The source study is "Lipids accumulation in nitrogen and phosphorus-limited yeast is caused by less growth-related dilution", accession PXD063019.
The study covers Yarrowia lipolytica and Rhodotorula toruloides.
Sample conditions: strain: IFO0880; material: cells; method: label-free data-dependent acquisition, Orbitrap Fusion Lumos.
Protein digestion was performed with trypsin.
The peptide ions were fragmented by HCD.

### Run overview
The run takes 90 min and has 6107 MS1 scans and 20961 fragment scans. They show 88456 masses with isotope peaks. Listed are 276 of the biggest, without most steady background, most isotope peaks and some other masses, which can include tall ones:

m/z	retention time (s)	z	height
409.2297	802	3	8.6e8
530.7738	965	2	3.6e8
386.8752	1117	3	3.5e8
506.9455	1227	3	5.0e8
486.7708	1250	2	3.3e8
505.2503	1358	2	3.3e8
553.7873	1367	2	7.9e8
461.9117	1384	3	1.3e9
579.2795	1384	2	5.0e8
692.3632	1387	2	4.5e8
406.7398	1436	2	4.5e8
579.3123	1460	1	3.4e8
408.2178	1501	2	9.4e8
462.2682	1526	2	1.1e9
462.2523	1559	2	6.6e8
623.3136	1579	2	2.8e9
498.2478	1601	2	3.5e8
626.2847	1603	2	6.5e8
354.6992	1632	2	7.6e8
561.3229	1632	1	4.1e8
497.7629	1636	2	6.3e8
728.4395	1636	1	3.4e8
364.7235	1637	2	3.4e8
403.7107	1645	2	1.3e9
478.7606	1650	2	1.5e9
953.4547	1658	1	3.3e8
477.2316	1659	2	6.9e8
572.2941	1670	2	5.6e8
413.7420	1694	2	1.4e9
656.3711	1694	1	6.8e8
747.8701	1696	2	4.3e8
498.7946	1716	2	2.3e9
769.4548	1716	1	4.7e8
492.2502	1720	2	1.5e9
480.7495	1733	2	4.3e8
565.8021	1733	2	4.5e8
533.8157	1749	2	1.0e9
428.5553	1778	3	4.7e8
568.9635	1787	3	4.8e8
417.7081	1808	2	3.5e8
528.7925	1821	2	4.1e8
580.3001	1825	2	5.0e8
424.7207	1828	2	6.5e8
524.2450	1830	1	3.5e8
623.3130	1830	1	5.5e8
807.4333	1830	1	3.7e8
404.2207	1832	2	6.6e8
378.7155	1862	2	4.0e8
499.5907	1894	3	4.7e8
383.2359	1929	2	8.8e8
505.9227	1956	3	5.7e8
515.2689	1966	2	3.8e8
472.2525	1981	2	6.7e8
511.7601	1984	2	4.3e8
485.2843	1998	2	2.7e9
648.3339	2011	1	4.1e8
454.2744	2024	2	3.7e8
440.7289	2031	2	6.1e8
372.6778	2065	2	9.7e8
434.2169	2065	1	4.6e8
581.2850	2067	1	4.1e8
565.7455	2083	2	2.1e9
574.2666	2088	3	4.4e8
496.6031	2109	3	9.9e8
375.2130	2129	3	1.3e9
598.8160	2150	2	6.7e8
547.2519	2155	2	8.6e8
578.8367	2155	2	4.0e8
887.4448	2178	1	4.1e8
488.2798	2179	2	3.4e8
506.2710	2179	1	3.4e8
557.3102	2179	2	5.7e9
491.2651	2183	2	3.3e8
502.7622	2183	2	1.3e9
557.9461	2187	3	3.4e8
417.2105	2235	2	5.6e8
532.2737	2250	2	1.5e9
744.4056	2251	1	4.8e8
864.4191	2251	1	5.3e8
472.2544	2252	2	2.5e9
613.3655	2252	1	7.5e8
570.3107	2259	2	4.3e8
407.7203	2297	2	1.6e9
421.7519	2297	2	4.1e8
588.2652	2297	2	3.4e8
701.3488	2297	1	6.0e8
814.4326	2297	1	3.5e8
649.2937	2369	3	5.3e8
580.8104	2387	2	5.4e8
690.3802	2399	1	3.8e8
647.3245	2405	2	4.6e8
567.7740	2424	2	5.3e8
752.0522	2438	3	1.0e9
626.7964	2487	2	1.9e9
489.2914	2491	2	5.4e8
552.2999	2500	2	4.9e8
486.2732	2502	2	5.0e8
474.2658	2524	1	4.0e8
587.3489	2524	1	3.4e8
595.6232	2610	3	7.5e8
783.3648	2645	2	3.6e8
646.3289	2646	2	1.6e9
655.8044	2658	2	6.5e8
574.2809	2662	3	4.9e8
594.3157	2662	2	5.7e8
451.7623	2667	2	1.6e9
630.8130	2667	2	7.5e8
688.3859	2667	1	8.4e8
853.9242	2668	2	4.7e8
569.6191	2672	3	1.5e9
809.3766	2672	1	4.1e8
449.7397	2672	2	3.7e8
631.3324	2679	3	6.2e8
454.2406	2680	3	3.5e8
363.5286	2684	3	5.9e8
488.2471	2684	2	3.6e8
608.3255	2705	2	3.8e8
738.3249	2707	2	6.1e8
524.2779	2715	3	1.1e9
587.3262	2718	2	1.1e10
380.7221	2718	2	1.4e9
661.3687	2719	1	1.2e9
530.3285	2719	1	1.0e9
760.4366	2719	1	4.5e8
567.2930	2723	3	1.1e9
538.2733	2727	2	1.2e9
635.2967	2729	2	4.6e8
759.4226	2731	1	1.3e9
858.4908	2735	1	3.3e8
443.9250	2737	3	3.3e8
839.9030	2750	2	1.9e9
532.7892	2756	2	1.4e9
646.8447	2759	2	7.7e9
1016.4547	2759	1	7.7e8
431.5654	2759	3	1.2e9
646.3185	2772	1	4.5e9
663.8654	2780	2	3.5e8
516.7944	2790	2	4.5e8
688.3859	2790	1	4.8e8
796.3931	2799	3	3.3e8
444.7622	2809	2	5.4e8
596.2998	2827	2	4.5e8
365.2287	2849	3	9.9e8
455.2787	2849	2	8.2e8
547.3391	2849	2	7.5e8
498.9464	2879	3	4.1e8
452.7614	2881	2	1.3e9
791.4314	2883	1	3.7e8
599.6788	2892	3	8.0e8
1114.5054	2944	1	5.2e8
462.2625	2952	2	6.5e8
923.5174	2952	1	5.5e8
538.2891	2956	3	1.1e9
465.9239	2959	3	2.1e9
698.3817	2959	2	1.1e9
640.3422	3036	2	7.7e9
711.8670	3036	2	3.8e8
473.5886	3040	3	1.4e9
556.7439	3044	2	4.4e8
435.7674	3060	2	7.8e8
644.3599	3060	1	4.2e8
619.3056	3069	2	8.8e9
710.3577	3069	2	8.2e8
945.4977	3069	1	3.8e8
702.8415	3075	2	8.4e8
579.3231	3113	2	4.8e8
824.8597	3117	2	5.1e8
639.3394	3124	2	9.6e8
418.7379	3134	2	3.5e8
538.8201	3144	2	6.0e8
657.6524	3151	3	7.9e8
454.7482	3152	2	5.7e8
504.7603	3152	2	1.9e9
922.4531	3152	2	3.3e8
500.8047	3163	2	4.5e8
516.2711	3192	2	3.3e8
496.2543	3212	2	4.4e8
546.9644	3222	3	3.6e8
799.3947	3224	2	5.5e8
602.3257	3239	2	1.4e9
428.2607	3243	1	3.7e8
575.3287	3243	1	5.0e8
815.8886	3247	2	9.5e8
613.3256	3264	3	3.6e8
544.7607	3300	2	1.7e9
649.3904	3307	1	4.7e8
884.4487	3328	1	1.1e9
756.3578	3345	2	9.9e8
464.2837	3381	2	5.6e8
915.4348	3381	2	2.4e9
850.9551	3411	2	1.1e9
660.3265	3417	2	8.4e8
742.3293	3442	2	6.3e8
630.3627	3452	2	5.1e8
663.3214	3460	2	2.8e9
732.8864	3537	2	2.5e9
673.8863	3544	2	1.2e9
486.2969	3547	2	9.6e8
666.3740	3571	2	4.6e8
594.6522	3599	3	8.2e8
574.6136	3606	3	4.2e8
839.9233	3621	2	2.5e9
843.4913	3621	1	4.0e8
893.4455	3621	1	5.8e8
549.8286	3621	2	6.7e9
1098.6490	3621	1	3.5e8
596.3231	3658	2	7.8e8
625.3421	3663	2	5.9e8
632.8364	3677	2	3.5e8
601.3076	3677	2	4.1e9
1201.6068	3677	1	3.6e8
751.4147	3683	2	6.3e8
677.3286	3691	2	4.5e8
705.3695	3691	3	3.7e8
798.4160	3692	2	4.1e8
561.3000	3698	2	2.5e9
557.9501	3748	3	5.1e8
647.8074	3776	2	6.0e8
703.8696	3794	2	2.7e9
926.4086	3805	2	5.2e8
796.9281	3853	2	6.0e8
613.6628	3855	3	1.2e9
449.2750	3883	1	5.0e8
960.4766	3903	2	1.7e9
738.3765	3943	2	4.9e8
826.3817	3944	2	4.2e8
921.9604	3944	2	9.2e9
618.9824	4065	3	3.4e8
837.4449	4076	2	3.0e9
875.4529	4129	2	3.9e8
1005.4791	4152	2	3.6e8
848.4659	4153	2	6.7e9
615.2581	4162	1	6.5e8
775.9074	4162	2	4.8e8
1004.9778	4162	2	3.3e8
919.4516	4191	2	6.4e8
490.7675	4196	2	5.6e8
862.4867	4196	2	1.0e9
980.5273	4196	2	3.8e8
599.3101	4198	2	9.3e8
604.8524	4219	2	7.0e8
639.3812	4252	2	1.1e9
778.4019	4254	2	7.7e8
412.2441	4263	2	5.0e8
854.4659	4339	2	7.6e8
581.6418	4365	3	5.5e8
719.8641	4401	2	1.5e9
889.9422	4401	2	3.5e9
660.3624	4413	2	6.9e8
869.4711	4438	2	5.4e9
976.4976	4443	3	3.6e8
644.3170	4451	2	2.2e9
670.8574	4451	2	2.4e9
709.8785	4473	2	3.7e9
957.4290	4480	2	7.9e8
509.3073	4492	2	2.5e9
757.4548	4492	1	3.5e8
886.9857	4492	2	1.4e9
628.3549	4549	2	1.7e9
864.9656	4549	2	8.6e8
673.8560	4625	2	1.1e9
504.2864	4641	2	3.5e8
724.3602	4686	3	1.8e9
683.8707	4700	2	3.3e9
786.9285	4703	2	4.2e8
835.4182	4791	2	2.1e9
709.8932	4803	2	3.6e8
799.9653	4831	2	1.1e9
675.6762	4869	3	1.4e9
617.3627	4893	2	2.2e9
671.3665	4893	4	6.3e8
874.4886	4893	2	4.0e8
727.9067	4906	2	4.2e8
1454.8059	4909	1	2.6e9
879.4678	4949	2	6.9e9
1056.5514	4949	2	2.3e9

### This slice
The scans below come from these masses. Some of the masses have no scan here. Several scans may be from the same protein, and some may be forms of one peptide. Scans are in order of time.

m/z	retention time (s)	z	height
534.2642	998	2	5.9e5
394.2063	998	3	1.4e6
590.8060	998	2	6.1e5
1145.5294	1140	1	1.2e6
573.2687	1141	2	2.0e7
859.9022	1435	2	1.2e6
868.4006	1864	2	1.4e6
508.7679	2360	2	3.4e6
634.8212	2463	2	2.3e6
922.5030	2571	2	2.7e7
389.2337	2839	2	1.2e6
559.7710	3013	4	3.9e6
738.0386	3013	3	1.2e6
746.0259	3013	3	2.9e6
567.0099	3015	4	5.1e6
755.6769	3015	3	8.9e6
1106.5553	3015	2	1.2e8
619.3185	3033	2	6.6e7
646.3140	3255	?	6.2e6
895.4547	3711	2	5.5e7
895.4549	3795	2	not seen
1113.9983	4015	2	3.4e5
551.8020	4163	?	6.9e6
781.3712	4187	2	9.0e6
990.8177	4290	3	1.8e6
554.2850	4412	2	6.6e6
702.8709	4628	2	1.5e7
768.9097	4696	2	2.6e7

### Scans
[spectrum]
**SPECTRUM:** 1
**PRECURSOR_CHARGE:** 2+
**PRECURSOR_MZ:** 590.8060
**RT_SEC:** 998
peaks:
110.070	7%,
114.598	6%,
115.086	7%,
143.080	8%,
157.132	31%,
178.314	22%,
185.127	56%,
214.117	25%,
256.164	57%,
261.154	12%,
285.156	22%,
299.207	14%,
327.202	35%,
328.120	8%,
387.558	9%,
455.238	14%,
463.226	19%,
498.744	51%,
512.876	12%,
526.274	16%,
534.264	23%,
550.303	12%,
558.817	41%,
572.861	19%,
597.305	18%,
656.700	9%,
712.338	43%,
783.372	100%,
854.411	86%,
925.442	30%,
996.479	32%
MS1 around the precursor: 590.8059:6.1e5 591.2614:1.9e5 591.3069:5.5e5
Interpreted peaks:
mz,ion
110.070,Imm-H
115.086,internal AA-CO
143.080,internal AA
157.132,a2
185.127,b2
214.117,internal AAA
256.164,b3
261.154,y3
285.156,internal AAAA
299.207,a4
327.202,b4
455.238,y5
463.226,y11^2
498.744,y12^2
526.274,y6
534.264,y13^2
597.305,y7
712.338,y8
783.372,y9
854.411,y10
925.442,y11
996.479,y12
Hits: {"LAAAAADAAGHGGK": "almost certain"}
From: FGENESH: predicted gene_16.154 protein (FGENESH: predicted gene_16.154, A0A0K3CRE0)

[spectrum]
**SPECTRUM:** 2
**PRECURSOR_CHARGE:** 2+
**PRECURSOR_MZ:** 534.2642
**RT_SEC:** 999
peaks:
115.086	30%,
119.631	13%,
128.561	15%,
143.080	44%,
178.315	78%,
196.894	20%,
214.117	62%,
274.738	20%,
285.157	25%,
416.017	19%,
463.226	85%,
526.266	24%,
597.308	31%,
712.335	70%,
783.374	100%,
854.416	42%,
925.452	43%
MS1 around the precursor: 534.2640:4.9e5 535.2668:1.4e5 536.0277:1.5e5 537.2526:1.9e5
Against scan 1, this peptide measures about 113.08 Da lighter. The two peak together, so the shorter may have broken off the longer in the ion source. The peaks in common include scan 1's y6, y7, y8, y9, y10, y11 and y11^2. Moved by the same mass: that scan's b3 to 143.080 (b2 here), b4 to 214.117 (b3 here).
Interpreted peaks:
mz,ion
115.086,a2
143.080,b2
214.117,b3
285.157,b4
463.226,y11^2
526.266,y6
597.308,y7
712.335,y8
783.374,y9
854.416,y10
925.452,y11
Hits: {"AAAAADAAGHGGK": "almost certain"}
From: FGENESH: predicted gene_16.154 protein (FGENESH: predicted gene_16.154, A0A0K3CRE0)

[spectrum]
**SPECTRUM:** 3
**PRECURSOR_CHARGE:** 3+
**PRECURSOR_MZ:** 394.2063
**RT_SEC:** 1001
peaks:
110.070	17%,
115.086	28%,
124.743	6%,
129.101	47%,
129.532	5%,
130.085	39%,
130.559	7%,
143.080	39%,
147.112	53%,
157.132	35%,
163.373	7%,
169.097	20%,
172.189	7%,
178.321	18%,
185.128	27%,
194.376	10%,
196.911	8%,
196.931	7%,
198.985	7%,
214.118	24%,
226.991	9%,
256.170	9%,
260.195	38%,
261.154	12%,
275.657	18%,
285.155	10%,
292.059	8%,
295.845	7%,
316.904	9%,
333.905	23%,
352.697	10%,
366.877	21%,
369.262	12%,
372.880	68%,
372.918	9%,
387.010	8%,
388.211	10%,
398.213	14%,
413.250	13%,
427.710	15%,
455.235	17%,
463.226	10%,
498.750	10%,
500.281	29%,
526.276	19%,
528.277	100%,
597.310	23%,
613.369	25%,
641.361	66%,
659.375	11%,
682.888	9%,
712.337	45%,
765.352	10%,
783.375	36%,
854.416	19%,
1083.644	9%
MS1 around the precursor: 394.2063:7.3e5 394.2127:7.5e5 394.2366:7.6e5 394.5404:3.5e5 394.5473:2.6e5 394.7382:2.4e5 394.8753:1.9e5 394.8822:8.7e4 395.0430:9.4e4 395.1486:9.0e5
The same neutral mass as scan 1, in a different charge state and at about the same time. Recurring here: that scan's y5, y6, y7, y8, y9, y10, y11^2 and y12^2.
Interpreted peaks:
mz,ion
110.070,Imm-H
129.101,y1-H2O
130.085,y1-NH3
147.112,y1
157.132,a2
185.128,b2
214.118,internal AAA
256.170,b3
261.154,y3
285.155,internal AAAA
388.211,prec-H2O^3
398.213,y4
427.710,y10^2
455.235,y5
463.226,y11^2
498.750,y12^2
526.276,y6
597.310,y7
712.337,y8
765.352,y9-H2O
783.375,y9
854.416,y10
Hits: {"LAAAAADAAGHGGK": "almost certain"}
From: FGENESH: predicted gene_16.154 protein (FGENESH: predicted gene_16.154, A0A0K3CRE0)

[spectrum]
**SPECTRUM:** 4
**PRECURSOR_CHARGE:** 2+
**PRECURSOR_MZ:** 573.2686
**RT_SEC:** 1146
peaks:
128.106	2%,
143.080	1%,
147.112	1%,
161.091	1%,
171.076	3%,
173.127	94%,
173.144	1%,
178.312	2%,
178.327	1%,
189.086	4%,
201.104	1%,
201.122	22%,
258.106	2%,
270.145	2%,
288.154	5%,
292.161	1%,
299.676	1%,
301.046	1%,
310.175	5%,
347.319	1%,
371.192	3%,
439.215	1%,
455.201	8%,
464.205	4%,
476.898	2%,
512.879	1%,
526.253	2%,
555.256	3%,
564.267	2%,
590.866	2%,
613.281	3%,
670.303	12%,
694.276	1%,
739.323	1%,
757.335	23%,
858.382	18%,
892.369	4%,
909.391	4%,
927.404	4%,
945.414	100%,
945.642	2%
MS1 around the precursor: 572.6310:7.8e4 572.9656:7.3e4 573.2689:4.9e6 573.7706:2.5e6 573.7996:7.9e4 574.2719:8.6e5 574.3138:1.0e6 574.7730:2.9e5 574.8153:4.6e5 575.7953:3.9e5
Interpreted peaks:
mz,ion
147.112,y1
161.091,internal ST-CO
171.076,internal ST-H2O
173.127,a2
189.086,internal ST
201.122,b2
270.145,b3-H2O
288.154,b3
310.175,y2
371.192,b4-H2O
439.215,y3
464.205,y9-H2O^2
526.253,y4
564.267,prec-H2O^2
613.281,y5
670.303,y6
739.323,y7-H2O
757.335,y7
858.382,y8
927.404,y9-H2O
945.414,y9
Hits: {"SISTSGSSEYK": "almost certain"}
From: Structural maintenance of chromosomes protein (FGENESH: predicted gene_18.26, A0A0K3CPF8)

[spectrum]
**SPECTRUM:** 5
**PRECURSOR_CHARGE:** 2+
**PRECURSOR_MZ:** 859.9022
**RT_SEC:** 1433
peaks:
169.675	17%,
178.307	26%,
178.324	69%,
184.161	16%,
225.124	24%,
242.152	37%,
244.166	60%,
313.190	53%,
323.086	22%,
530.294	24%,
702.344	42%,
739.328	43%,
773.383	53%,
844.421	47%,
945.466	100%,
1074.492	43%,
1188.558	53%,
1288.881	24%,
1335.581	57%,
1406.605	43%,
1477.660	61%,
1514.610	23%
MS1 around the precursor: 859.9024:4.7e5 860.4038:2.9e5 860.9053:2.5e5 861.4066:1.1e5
Interpreted peaks:
mz,ion
225.124,b2-NH3
242.152,b2
244.166,y2
313.190,b3
530.294,y6
702.344,y8
739.328,y16^2
773.383,y9
844.421,y10
945.466,y11
1074.492,b11
1188.558,y13
1335.581,y14
1406.605,y15
1477.660,y16
Hits: {"LQAAM[Oxidation]NETAAGDGASAPK": "almost certain"}
From: GTP cyclohydrolase 1 type 2/Nif3 (AAT19DRAFT_10662, A0A2S9ZZE5)

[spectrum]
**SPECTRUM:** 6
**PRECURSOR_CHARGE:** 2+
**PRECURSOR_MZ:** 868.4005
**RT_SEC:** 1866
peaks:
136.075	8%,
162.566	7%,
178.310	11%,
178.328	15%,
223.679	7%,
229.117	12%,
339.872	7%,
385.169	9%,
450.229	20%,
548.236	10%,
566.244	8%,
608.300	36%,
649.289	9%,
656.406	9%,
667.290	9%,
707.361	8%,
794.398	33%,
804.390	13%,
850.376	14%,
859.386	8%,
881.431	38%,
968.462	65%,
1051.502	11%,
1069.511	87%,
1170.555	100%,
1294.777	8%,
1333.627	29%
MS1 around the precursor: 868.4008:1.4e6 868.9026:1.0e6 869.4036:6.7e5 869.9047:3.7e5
Interpreted peaks:
mz,ion
136.075,Imm-Y
229.117,b2
385.169,b4-H2O
450.229,y4
548.236,b5-H2O
566.244,b5
608.300,y6
649.289,b6-H2O
667.290,b6
707.361,y7
794.398,y8
859.386,prec-H2O^2
881.431,y9
968.462,y10
1051.502,y11-H2O
1069.511,y11
1170.555,y12
1333.627,y13
Hits: {"LDSSYTTSSSVSASTSR": "almost certain"}
From: Protein-S-isoprenylcysteine O-methyltransferase (FGENESH: predicted gene_2.309, A0A0K3C6K4)

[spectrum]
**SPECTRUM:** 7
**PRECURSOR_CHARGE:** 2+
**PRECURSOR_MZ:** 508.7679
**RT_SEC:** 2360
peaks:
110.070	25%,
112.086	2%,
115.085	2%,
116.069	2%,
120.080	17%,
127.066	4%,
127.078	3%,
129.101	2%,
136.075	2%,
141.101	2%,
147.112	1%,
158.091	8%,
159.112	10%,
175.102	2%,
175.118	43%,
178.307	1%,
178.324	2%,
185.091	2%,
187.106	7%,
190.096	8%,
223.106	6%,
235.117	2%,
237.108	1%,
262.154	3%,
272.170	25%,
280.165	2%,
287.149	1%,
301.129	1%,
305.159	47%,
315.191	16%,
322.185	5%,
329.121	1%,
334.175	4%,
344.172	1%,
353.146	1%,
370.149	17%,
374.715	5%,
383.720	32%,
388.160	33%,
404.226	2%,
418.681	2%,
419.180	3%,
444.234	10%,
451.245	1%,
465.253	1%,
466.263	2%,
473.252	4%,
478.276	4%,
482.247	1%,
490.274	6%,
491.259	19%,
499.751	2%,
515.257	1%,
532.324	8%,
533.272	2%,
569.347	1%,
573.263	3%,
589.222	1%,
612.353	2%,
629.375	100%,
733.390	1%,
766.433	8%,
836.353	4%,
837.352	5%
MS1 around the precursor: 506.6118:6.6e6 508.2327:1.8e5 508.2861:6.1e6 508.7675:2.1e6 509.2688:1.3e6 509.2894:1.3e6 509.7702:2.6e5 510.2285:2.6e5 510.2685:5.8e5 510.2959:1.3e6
Interpreted peaks:
mz,ion
110.070,Imm-H
112.086,Imm-R-NH3
120.080,Imm-F
136.075,Imm-Y
158.091,y1-NH3
175.118,y1
223.106,a2
235.117,internal HP
301.129,internal YH
305.159,y2-NH3
315.191,y5^2
322.185,y2
370.149,b3-H2O
383.720,y6^2
388.160,b3
465.253,y7^2
532.324,y4
612.353,y5-NH3
629.375,y5
766.433,y6
Hits: {"SYHPPIFR": "almost certain"}
From: GTP cyclohydrolase 1 type 2/Nif3 (AAT19DRAFT_10662, A0A2S9ZZE5)

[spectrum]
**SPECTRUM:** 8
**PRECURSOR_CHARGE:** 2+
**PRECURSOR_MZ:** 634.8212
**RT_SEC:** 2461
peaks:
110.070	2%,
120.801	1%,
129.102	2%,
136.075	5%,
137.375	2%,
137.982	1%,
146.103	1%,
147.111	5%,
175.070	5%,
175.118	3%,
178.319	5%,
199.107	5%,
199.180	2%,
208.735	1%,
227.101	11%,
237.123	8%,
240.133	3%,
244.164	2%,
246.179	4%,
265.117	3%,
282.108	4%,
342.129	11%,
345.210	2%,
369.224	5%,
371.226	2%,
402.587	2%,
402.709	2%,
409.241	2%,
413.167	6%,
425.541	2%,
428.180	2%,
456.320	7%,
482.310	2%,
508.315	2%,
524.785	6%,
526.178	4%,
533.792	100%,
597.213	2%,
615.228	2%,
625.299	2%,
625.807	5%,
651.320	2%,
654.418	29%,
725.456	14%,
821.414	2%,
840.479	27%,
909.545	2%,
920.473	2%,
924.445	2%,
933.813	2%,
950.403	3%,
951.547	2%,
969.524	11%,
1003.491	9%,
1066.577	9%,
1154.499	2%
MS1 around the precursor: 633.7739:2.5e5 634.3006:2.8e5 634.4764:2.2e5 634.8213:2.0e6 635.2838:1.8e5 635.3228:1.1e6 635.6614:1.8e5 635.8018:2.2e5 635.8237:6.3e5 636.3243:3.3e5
Interpreted peaks:
mz,ion
129.102,y1-H2O
147.111,y1
175.070,a2
199.107,internal PT
227.101,internal PE
246.179,y2
282.108,b3-H2O
342.129,internal PED
409.241,internal PTPI
413.167,internal PEDA
456.320,y4
508.315,internal PTPIV
524.785,y10-H2O^2
526.178,b5-H2O
533.792,y10^2
597.213,b6-H2O
615.228,b6
625.807,prec-H2O^2
654.418,y6
725.456,y7
840.479,y8
969.524,y9
1066.577,y10
Hits: {"DSPEDAPTPIVK": "almost certain"}
From: Uncharacterized protein (AAT19DRAFT_9380, A0A2T0A222)

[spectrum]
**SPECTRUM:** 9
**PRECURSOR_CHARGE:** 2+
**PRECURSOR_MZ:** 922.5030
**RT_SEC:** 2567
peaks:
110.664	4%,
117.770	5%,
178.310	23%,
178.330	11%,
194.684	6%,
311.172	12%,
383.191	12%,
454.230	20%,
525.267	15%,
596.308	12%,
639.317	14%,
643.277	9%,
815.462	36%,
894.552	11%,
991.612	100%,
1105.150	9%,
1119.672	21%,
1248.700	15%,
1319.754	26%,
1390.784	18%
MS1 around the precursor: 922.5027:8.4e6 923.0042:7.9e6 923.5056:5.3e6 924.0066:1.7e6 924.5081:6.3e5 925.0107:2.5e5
Interpreted peaks:
mz,ion
311.172,internal PAAA
383.191,b4
454.230,b5
525.267,b6
596.308,b7
815.462,y16^2
894.552,y8
991.612,y9
1119.672,y10
1248.700,y11
1319.754,y12
1390.784,y13
Hits: {"[Acetyl]-ATPAAAAEQPPARPVQVK": "highly likely"}
From: Protein-S-isoprenylcysteine O-methyltransferase (FGENESH: predicted gene_2.309, A0A0K3C6K4)

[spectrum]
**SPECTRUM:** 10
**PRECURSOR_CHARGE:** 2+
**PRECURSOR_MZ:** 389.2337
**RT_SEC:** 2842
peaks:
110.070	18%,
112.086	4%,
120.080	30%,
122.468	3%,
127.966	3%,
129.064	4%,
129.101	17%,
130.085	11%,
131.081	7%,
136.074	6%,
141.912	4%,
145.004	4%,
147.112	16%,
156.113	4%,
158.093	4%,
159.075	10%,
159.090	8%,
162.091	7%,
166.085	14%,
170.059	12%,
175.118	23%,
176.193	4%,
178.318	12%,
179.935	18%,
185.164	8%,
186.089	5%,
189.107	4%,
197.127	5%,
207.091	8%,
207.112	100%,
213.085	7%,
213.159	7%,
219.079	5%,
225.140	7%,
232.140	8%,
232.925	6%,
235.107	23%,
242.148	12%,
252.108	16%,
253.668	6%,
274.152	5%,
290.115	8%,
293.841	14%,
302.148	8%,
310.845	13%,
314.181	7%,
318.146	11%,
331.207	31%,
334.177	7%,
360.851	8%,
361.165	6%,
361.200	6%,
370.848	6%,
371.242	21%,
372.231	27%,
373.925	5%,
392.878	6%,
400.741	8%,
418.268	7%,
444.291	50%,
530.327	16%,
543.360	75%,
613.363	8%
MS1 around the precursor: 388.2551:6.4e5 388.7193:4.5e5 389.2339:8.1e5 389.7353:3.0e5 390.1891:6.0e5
Interpreted peaks:
mz,ion
112.086,Imm-R-NH3
120.080,Imm-F
158.093,y1-NH3
175.118,y1
185.164,internal VL-CO
207.112,a2
213.159,internal VL
235.107,b2
314.181,y3-NH3
331.207,y3
334.177,b3
444.291,y4
543.360,y5
Hits: {"SFVLGVR": "highly likely"}
From: Structural maintenance of chromosomes protein (FGENESH: predicted gene_18.26, A0A0K3CPF8)

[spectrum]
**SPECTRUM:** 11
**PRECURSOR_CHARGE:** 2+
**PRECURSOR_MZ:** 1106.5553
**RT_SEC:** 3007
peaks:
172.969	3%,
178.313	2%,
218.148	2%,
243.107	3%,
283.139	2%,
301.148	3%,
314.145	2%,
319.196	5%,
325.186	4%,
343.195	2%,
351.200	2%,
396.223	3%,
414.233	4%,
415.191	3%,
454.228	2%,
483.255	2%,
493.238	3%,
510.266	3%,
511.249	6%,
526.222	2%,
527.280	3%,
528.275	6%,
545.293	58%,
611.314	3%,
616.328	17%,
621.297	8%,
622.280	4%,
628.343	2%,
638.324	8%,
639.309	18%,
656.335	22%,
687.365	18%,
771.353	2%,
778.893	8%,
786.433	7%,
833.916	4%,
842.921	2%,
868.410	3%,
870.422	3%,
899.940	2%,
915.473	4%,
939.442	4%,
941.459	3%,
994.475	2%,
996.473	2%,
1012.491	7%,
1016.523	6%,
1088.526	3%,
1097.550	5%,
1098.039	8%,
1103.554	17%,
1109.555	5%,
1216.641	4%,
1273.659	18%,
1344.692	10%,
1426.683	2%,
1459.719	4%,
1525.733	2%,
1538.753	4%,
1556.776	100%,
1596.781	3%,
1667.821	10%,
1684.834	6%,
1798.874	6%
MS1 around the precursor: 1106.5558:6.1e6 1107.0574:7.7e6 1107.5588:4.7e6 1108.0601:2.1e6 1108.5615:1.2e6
Interpreted peaks:
mz,ion
218.148,y2
243.107,internal NQ
301.148,internal GATA
314.145,internal ANQ
319.196,y3
325.186,b4-H2O
343.195,b4
396.223,b5-H2O
414.233,b5
415.191,internal TANQ
454.228,internal PDAGL
510.266,b6-H2O
511.249,b6-NH3
527.280,y5-H2O
528.275,b6
545.293,y5
616.328,y6
628.343,a7
638.324,b7-H2O
639.309,b7-NH3
656.335,b7
687.365,y7
778.893,y16^2
786.433,y8
833.916,y17-H2O^2
842.921,y17^2
868.410,b9
899.940,y18^2
915.473,y9
939.442,b10
996.473,b11
1012.491,y21-H2O^2
1016.523,y10
1097.550,prec-H2O^2
1098.039,prec-NH3^2
1103.554,y11
1109.555,b12
1216.641,y12
1273.659,y13
1344.692,y14
1426.683,b15
1459.719,y15
1525.733,b16
1538.753,y16-H2O
1556.776,y16
1596.781,b17
1667.821,b18
1684.834,y17
1798.874,y18
Hits: {"LGATANQPDAGLSTEVAAPETAK": "almost certain"}
From: Small nuclear ribonucleo protein (AAT19DRAFT_14103, A0A2T0AAP7)

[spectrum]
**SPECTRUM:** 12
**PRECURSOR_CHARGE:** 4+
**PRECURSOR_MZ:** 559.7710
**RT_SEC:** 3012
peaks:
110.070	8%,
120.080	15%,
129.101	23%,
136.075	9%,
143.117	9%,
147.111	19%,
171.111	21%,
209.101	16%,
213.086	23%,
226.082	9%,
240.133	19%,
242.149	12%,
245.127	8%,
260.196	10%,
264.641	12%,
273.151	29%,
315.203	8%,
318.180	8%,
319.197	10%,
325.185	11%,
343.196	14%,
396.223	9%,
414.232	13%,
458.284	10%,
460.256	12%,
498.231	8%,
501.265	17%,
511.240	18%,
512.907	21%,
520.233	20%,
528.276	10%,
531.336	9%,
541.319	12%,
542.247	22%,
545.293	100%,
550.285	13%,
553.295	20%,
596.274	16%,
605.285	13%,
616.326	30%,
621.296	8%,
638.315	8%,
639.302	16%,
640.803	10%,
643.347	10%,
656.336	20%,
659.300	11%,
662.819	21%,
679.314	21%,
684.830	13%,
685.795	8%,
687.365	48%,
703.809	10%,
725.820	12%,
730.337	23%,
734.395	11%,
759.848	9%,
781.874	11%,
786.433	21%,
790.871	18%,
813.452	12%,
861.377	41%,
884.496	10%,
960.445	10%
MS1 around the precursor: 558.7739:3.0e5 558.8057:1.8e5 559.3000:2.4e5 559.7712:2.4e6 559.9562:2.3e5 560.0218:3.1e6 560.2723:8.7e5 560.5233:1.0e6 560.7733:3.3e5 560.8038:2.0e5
Relative to scan 11, the neutral mass is about 23.96 Da heavier. The peaks in common include that scan's b5, b6, b7, y3, y5, y6, y7 and y8. Shifted by that mass, divided by the ion's charge: scan 11's y16^2 to 790.871.
Interpreted peaks:
mz,ion
129.101,y1-H2O
143.117,a2
147.111,y1
171.111,b2
213.086,internal PD
240.133,internal AAP
242.149,b3
264.641,y5-NH3^2
273.151,y5^2
315.203,a4
319.197,y3
325.185,b4-H2O
343.196,b4
396.223,b5-H2O
414.232,b5
528.276,b6
545.293,y5
616.326,y6
638.315,b7-H2O
639.302,b7-NH3
640.803,y13-NH3^2
656.336,b7
684.830,y14^2
687.365,y7
781.874,y16-H2O^2
786.433,y8
790.871,y16^2
Hits: {"LGATANQPDAGLSTEVAAPETAK plus an aluminium ion in place of three protons (+23.958 Da), site not determined": "highly likely"}
From: Small nuclear ribonucleo protein (AAT19DRAFT_14103, A0A2T0AAP7)

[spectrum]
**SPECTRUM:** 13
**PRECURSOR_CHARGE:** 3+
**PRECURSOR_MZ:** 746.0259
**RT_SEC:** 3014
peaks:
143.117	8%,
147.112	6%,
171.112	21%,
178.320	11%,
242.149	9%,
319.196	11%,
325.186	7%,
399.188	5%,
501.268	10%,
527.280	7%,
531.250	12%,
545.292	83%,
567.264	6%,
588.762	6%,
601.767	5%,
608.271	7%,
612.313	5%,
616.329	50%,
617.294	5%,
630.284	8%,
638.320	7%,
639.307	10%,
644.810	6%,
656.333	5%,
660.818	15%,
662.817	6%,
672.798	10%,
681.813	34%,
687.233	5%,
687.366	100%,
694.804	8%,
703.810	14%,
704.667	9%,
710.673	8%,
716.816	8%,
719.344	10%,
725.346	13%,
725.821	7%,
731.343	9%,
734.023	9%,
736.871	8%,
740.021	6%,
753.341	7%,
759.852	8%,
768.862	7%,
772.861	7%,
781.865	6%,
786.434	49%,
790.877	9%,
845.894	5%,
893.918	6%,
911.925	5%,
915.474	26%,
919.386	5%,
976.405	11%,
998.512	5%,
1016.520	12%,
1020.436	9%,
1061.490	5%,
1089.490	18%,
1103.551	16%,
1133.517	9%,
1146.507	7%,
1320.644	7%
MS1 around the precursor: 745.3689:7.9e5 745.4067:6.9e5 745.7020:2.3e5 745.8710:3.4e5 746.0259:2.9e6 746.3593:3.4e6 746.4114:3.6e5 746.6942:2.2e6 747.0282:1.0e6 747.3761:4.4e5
Same neutral mass as scan 12, at another charge and at about the same time. A modification may sit on another residue here, which would move the fragments between the two sites. Recurring here: that scan's b7, y1, y3, y5, y6, y7, y8 and y16^2.
Interpreted peaks:
mz,ion
143.117,a2
147.112,y1
171.112,b2
242.149,b3
319.196,y3
325.186,b4-H2O
399.188,internal APET
527.280,y5-H2O
545.292,y5
616.329,y6
638.320,b7-H2O
639.307,b7-NH3
656.333,b7
687.366,y7
740.021,prec-H2O^3
781.865,y16-H2O^2
786.434,y8
790.877,y16^2
845.894,y17-H2O^2
911.925,y18^2
915.474,y9
998.512,y10-H2O
1016.520,y10
1020.436,b11
1103.551,y11
1133.517,b12
Hits: {"LGATANQPDAGLSTEVAAPETAK and an aluminium ion in place of three protons (+23.958 Da), position not fixed by the fragments": "highly likely"}
From: Small nuclear ribonucleo protein (AAT19DRAFT_14103, A0A2T0AAP7)

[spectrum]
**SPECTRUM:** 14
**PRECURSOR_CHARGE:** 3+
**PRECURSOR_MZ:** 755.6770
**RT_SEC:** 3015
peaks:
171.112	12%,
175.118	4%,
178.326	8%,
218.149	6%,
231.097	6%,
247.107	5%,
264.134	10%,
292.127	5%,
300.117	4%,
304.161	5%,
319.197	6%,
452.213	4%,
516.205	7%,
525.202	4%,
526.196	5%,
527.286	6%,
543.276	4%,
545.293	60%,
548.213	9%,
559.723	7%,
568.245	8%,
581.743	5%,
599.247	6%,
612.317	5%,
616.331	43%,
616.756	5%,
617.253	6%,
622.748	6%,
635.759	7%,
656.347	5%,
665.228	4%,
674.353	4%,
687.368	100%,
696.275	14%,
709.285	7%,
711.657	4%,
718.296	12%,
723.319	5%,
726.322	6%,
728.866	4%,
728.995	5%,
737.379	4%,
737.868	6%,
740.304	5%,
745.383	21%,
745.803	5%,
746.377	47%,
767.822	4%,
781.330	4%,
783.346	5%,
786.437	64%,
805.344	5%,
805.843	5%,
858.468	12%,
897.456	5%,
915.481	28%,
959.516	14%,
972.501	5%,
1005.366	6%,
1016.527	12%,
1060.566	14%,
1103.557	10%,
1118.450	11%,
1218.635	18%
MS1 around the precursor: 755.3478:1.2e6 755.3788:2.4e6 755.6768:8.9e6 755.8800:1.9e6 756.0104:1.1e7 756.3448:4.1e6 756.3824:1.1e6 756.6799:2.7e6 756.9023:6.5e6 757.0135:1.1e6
Relative to scan 11, this peptide measures about 52.91 Da heavier. The peaks in common include scan 11's y3, y5, y6, y7, y8, y9, y10 and y11. Moved by the same mass, divided by the ion's charge: scan 11's y16^2 to 805.344.
Interpreted peaks:
mz,ion
171.112,b2
218.149,y2
231.097,internal TE
319.197,y3
527.286,y5-H2O
543.276,y11-H2O^2
545.293,y5
616.331,y6
687.368,y7
786.437,y8
805.344,y16^2
805.843,y16^2 M+1
915.481,y9
1016.527,y10
1103.557,y11
Hits: {"LGATANQPDAGLSTEVAAPETAK plus an iron(III) ion in place of three protons (+52.911 Da), site not determined": "highly likely"}
From: Small nuclear ribonucleo protein (AAT19DRAFT_14103, A0A2T0AAP7)

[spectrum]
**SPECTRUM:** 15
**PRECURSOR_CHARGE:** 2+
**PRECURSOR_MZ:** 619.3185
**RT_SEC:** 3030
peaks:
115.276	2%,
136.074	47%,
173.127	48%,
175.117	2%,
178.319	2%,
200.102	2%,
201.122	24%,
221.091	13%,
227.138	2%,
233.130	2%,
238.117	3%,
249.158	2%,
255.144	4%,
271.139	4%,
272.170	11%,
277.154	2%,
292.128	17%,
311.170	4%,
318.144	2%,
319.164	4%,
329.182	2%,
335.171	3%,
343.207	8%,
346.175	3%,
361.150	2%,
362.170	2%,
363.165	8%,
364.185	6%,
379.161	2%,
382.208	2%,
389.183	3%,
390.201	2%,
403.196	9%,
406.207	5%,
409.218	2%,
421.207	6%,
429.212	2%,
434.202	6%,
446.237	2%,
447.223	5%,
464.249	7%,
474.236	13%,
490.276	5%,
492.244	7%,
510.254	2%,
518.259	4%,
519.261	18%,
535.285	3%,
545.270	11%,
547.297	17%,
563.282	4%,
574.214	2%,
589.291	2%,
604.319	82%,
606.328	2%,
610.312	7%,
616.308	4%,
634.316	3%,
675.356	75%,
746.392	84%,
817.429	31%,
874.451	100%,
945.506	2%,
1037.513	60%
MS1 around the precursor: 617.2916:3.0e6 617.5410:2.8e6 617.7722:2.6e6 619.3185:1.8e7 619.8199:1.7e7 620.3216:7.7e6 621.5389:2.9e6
Interpreted peaks:
mz,ion
136.074,Imm-Y
173.127,a2
175.117,y1
200.102,internal GAA
201.122,b2
221.091,internal YG
249.158,internal LY-CO
255.144,y2-NH3
271.139,internal GAAA
272.170,y2
277.154,internal LY
292.128,internal YGA
343.207,y3
346.175,b3-H2O
363.165,internal YGAA
364.185,b3
403.196,b4-H2O
409.218,y9^2
421.207,b4
429.212,y10-NH3^2
464.249,a5
474.236,b5-H2O
490.276,y4
492.244,b5
519.261,y11^2
535.285,a6
545.270,b6-H2O
547.297,y5
563.282,b6
604.319,y6
610.312,prec-H2O^2
616.308,b7-H2O
634.316,b7
675.356,y7
746.392,y8
817.429,y9
874.451,y10
1037.513,y11
Hits: {"SLYGAAAGGFAPR": "almost certain"}
From: BY PROTMAP: gi|472586790|gb|EMS24309.1| protein kinase Yak1 [Rhodosporidium toruloides NP11] gi|647398203|emb|CDR41875.1| RHTO0S06e07360g1_1 [Rhodosporidium toruloides] (FGENESH: predicted gene_3.474, A0A0K3CBZ9)

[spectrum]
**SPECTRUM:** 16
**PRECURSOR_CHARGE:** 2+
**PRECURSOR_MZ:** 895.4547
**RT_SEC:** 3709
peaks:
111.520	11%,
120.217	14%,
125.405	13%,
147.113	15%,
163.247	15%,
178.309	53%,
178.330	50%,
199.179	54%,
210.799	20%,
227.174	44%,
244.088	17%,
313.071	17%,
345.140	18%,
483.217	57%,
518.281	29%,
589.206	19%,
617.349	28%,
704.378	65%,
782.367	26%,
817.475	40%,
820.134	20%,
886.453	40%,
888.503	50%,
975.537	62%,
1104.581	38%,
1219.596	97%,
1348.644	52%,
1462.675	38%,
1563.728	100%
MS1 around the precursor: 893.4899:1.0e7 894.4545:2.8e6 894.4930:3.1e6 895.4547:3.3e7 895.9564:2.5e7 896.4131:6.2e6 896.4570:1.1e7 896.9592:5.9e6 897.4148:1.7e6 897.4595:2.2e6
Interpreted peaks:
mz,ion
147.113,y1
199.179,a2
227.174,b2
345.140,internal TNE
518.281,y4
617.349,y5
704.378,y6
782.367,y14^2
817.475,y7
886.453,prec-H2O^2
888.503,y8
975.537,y9
1104.581,y10
1219.596,y11
1348.644,y12
1462.675,y13
1563.728,y14
Hits: {"ILTNEDESALSVEELK": "almost certain"}
From: Small nuclear ribonucleo protein (AAT19DRAFT_14103, A0A2T0AAP7)

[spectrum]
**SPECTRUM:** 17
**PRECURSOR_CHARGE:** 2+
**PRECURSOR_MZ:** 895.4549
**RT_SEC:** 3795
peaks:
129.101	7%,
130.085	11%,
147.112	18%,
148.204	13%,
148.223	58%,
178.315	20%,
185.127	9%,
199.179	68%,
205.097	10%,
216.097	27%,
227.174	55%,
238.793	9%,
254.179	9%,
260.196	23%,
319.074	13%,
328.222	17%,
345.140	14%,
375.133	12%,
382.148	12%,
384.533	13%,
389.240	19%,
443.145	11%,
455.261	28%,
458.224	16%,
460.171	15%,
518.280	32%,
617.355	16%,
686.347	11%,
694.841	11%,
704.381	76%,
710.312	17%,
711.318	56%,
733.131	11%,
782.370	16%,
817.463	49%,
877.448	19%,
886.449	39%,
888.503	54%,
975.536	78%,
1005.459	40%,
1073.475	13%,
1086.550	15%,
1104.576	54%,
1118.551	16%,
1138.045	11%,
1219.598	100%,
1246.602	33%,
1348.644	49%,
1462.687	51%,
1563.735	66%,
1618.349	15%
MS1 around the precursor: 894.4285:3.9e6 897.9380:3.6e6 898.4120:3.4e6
The same precursor as scan 16. Recurring here: that scan's y8, y9, y10, y11, y12, y13, y14 and y14^2.
Interpreted peaks:
mz,ion
129.101,y1-H2O
130.085,y1-NH3
147.112,y1
185.127,internal AL
199.179,a2
216.097,internal TN
227.174,b2
260.196,y2
328.222,b3
345.140,internal TNE
389.240,y3
458.224,internal LTNE
518.280,y4
617.355,y5
704.381,y6
782.370,y14^2
817.463,y7
886.449,prec-H2O^2
888.503,y8
975.536,y9
1104.576,y10
1219.598,y11
1348.644,y12
1462.687,y13
1563.735,y14
Hits: {"ILTNEDESALSVEELK": "almost certain"}
From: Small nuclear ribonucleo protein (AAT19DRAFT_14103, A0A2T0AAP7)

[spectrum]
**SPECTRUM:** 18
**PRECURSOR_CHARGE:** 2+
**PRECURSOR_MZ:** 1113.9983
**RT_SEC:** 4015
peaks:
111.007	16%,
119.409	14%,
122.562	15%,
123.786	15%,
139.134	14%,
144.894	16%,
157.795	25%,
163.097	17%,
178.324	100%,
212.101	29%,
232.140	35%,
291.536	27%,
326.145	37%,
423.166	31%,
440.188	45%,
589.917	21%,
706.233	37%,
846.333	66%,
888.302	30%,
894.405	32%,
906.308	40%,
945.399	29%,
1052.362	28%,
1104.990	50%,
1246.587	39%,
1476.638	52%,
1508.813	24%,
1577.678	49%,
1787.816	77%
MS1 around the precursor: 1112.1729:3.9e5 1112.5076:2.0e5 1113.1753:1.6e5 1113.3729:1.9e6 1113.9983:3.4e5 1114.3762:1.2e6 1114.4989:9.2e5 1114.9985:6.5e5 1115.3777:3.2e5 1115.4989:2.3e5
Interpreted peaks:
mz,ion
212.101,b2
232.140,y2
326.145,b3
423.166,b4-NH3
440.188,b4
846.333,y7
894.405,y16^2
945.399,y8
1104.990,prec-H2O^2
1246.587,y11
1476.638,y13
1577.678,y14
1787.816,y16
Hits: {"NPNNPLTDDTTVVAC[Nethylmaleimide]AEDGR": "highly likely"}
From: Protein-S-isoprenylcysteine O-methyltransferase (FGENESH: predicted gene_2.309, A0A0K3C6K4)

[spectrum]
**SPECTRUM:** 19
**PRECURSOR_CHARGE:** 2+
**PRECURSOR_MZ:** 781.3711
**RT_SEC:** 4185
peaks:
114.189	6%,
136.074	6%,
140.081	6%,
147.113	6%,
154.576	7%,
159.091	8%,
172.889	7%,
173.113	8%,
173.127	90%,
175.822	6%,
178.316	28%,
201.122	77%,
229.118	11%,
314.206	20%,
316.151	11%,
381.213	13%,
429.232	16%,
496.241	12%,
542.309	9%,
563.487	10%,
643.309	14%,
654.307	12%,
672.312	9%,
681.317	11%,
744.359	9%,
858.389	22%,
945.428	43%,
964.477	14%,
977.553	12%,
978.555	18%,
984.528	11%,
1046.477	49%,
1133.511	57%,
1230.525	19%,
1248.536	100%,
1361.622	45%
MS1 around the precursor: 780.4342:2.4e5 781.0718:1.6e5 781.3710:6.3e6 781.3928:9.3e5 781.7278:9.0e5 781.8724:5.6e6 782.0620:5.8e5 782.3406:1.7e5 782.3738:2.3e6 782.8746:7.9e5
Interpreted peaks:
mz,ion
147.113,y1
173.127,a2
201.122,b2
229.118,internal LD
314.206,b3
316.151,internal LDS
381.213,y3
429.232,b4
496.241,y4
643.309,y5
672.312,y12-H2O^2
681.317,y12^2
744.359,y6
858.389,y7
945.428,y8
1046.477,y9
1133.511,y10
1230.525,y11-H2O
1248.536,y11
1361.622,y12
Hits: {"SLLDSTSNTFDSFK": "almost certain"}
From: NAD(P)-binding protein (Rt10032_c12g4881, A0A511KMX4)

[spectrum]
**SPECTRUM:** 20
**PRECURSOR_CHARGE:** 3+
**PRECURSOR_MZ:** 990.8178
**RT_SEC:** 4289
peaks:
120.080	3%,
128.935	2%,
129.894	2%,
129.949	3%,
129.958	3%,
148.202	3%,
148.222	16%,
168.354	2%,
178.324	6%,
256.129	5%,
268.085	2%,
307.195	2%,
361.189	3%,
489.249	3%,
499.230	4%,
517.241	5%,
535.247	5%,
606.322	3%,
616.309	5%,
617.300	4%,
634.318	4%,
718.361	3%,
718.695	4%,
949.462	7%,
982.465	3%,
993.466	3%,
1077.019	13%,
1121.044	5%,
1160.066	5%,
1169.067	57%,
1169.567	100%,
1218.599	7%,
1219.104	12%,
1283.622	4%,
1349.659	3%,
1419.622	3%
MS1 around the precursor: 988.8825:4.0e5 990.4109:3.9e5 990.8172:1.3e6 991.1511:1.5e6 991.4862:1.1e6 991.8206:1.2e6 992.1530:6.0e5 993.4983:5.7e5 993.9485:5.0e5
Interpreted peaks:
mz,ion
120.080,Imm-F
256.129,b3-H2O
517.241,b6-H2O
535.247,b6
606.322,a7
616.309,b7-H2O
617.300,y5
634.318,b7
949.462,y17^2
982.465,y8
1077.019,y20^2
1160.066,y22-H2O^2
1169.067,y22^2
1169.567,y22^2 M+1
1218.599,y23^2
1219.104,y23^2 M+1
1283.622,y11
Hits: {"SSVGGFVPSPASPSDTTLSLTHLDQANER": "highly likely"}
From: Uncharacterized protein (FGENESH: predicted gene_15.102, A0A0K3CR64)

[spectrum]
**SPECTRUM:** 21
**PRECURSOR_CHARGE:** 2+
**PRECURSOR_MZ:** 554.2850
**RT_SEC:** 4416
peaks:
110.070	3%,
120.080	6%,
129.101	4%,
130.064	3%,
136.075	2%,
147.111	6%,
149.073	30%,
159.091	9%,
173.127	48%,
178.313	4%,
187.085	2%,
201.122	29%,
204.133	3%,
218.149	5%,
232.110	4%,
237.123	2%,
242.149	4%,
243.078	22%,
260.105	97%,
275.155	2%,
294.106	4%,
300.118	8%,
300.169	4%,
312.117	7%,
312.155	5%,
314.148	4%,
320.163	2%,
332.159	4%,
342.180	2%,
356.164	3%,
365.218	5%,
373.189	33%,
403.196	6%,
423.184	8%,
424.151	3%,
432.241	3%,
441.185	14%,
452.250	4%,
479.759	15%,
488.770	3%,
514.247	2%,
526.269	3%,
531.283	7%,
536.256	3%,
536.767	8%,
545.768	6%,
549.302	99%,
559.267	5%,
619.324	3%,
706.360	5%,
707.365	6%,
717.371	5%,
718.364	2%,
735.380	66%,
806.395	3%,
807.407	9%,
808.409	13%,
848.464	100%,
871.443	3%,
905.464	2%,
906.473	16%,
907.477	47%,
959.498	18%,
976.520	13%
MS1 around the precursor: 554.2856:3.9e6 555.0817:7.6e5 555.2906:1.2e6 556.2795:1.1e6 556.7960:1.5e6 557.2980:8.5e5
Interpreted peaks:
mz,ion
120.080,Imm-F
129.101,y1-H2O
147.111,y1
159.091,Imm-W
201.122,y2-NH3
218.149,y2
232.110,a2
242.149,internal QL
243.078,b2-NH3
260.105,b2
275.155,y5^2
300.169,internal LW
314.148,internal PSF-H2O
332.159,internal PSF
356.164,b3-NH3
365.218,y3
373.189,b3
403.196,internal PSFA
452.250,y4
479.759,y8-H2O^2
488.770,y8^2
531.283,y5-H2O
545.768,prec-NH3^2
549.302,y5
559.267,b4
717.371,y6-H2O
718.364,y6-NH3
735.380,y6
848.464,y7
959.498,y8-NH3
976.520,y8
Hits: {"MQLWPSFAK": "almost certain"}
From: BY PROTMAP: gi|472587033|gb|EMS24532.1| vacuolar sorting protein, Vps52/Sac2 family protein [Rhodosporidium toruloides NP11] gi|647394782|emb|CDR36016.1| RHTO0S01e12332g1_1 [Rhodosporidium toruloides] (FGENESH: predicted gene_2.355, A0A0K3C9Y3)

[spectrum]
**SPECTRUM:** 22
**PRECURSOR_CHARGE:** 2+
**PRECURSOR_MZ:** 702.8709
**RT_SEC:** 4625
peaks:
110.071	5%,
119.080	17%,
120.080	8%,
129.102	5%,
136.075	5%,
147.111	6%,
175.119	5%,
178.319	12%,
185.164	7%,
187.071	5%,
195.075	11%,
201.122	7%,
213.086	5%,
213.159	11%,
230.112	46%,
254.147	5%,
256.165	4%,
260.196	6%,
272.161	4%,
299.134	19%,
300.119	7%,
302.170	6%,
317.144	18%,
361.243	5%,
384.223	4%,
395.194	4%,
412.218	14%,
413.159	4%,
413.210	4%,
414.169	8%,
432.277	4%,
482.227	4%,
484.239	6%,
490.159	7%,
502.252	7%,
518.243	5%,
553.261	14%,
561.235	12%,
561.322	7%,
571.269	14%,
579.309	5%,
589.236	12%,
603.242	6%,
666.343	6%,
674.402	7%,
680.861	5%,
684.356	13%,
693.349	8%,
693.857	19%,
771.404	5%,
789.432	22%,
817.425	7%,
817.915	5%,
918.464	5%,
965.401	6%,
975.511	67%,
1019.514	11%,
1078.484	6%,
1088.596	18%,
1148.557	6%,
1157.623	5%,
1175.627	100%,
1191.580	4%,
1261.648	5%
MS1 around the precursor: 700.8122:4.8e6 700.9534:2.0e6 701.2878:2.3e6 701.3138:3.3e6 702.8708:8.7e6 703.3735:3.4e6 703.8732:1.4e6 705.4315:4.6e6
Interpreted peaks:
mz,ion
129.102,y1-H2O
147.111,y1
201.122,internal SI
213.086,b2-NH3
230.112,b2
260.196,y2
299.134,b3-H2O
300.119,b3-NH3
317.144,b3
361.243,y3
412.218,b4-H2O
432.277,y4
561.322,y5
579.309,y10-H2O^2
674.402,y6
693.857,prec-H2O^2
789.432,y7
975.511,y8
1088.596,y9
1157.623,y10-H2O
1175.627,y10
Hits: {"TQSIWDIEATLK": "almost certain"}
From: Protein-S-isoprenylcysteine O-methyltransferase (FGENESH: predicted gene_2.309, A0A0K3C6K4)

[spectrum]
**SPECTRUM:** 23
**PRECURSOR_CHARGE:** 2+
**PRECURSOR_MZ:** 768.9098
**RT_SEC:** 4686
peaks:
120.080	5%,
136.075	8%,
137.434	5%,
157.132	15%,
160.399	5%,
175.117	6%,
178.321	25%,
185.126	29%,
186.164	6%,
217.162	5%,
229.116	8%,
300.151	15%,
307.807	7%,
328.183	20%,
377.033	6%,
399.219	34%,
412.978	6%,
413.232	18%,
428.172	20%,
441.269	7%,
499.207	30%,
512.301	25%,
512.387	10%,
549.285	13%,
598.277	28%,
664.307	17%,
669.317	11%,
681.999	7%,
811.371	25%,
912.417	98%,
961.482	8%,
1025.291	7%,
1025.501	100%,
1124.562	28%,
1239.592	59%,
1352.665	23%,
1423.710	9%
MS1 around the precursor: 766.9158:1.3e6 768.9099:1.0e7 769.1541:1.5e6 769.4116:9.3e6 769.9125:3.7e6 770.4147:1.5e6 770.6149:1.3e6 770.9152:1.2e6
Interpreted peaks:
mz,ion
120.080,Imm-F
157.132,a2
185.126,b2
229.116,internal ID
300.151,internal AID
328.183,internal IDV
399.219,internal AIDV
413.232,b4
512.301,b5
549.285,y5
664.307,y6
811.371,y7
912.417,y8
1025.501,y9
1124.562,y10
1239.592,y11
1352.665,y12
1423.710,y13
Hits: {"LAIDVITFDSSVEK": "almost certain"}
From: Structural maintenance of chromosomes protein (FGENESH: predicted gene_18.26, A0A0K3CPF8)

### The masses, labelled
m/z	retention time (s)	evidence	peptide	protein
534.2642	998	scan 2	AAAAADAAGHGGK	FGENESH: predicted gene_16.154 protein (A0A0K3CRE0)
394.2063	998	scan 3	LAAAAADAAGHGGK	FGENESH: predicted gene_16.154 protein (A0A0K3CRE0)
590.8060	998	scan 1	LAAAAADAAGHGGK	FGENESH: predicted gene_16.154 protein (A0A0K3CRE0)
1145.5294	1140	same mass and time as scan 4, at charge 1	SISTSGSSEYK	Structural maintenance of chromosomes protein (A0A0K3CPF8)
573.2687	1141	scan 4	SISTSGSSEYK	Structural maintenance of chromosomes protein (A0A0K3CPF8)
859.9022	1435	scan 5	LQAAM[Oxidation]NETAAGDGASAPK	GTP cyclohydrolase 1 type 2/Nif3 (A0A2S9ZZE5)
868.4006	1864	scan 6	LDSSYTTSSSVSASTSR	Protein-S-isoprenylcysteine O-methyltransferase (A0A0K3C6K4)
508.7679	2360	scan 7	SYHPPIFR	GTP cyclohydrolase 1 type 2/Nif3 (A0A2S9ZZE5)
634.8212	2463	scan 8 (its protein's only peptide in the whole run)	DSPEDAPTPIVK	Uncharacterized protein (A0A2T0A222) (rests on one peptide)
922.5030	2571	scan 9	[Acetyl]-ATPAAAAEQPPARPVQVK	Protein-S-isoprenylcysteine O-methyltransferase (A0A0K3C6K4)
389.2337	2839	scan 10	SFVLGVR	Structural maintenance of chromosomes protein (A0A0K3CPF8)
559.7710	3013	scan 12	LGATANQPDAGLSTEVAAPETAK plus an aluminium ion in place of three protons (+23.958 Da), site not determined	Small nuclear ribonucleo protein (A0A2T0AAP7)
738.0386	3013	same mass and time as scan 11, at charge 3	LGATANQPDAGLSTEVAAPETAK	Small nuclear ribonucleo protein (A0A2T0AAP7)
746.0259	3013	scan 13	LGATANQPDAGLSTEVAAPETAK with an aluminium ion in place of three protons (+23.958 Da) (unlocalised)	Small nuclear ribonucleo protein (A0A2T0AAP7)
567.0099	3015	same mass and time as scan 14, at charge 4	LGATANQPDAGLSTEVAAPETAK + an iron(III) ion in place of three protons (+52.911 Da) (site open)	Small nuclear ribonucleo protein (A0A2T0AAP7)
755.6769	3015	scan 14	LGATANQPDAGLSTEVAAPETAK with an iron(III) ion in place of three protons (+52.911 Da); the site is not settled	Small nuclear ribonucleo protein (A0A2T0AAP7)
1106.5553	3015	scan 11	LGATANQPDAGLSTEVAAPETAK	Small nuclear ribonucleo protein (A0A2T0AAP7)
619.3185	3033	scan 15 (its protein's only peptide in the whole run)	SLYGAAAGGFAPR	BY PROTMAP: gi|472586790|gb|EMS24309.1| protein kinase Yak1 [Rhodosporidium toruloides NP11] gi|647398203|emb|CDR41875.1| RHTO0S06e07360g1_1 [Rhodosporidium toruloides] (A0A0K3CBZ9) (rests on one peptide)
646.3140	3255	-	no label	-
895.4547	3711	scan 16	ILTNEDESALSVEELK	Small nuclear ribonucleo protein (A0A2T0AAP7)
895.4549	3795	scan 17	ILTNEDESALSVEELK	Small nuclear ribonucleo protein (A0A2T0AAP7)
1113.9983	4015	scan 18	NPNNPLTDDTTVVAC[Nethylmaleimide]AEDGR	Protein-S-isoprenylcysteine O-methyltransferase (A0A0K3C6K4)
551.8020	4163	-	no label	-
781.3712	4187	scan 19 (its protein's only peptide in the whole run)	SLLDSTSNTFDSFK	NAD(P)-binding protein (A0A511KMX4) (rests on one peptide)
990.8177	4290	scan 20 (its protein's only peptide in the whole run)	SSVGGFVPSPASPSDTTLSLTHLDQANER	Uncharacterized protein (A0A0K3CR64) (rests on one peptide)
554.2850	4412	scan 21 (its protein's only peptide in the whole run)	MQLWPSFAK	BY PROTMAP: gi|472587033|gb|EMS24532.1| vacuolar sorting protein, Vps52/Sac2 family protein [Rhodosporidium toruloides NP11] gi|647394782|emb|CDR36016.1| RHTO0S01e12332g1_1 [Rhodosporidium toruloides] (A0A0K3C9Y3) (rests on one peptide)
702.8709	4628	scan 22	TQSIWDIEATLK	Protein-S-isoprenylcysteine O-methyltransferase (A0A0K3C6K4)
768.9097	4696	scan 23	LAIDVITFDSSVEK	Structural maintenance of chromosomes protein (A0A0K3CPF8)

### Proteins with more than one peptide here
- Scans 1, 2 and 3: 2 peptides of FGENESH: predicted gene_16.154 protein (FGENESH: predicted gene_16.154, A0A0K3CRE0). These scans cover residues 56-69 of its 705 residues.
- Scans 4, 10 and 23: 3 peptides of Structural maintenance of chromosomes protein (FGENESH: predicted gene_18.26, A0A0K3CPF8). These scans cover residues 44-50, 139-149 and 634-647 of its 1264 residues.
- Scans 5 and 7: 2 peptides of GTP cyclohydrolase 1 type 2/Nif3 (AAT19DRAFT_10662, A0A2S9ZZE5). These scans cover residues 108-115 and 308-325 of its 341 residues.
- Scans 6, 9, 18 and 22: 4 peptides of Protein-S-isoprenylcysteine O-methyltransferase (FGENESH: predicted gene_2.309, A0A0K3C6K4). These scans cover residues 2-19, 313-329, 538-549 and 596-615 of its 1433 residues.
- Scans 11, 12, 13, 14, 16 and 17: 2 peptides of Small nuclear ribonucleo protein (AAT19DRAFT_14103, A0A2T0AAP7). These scans cover residues 22-44 and 389-404 of its 1217 residues.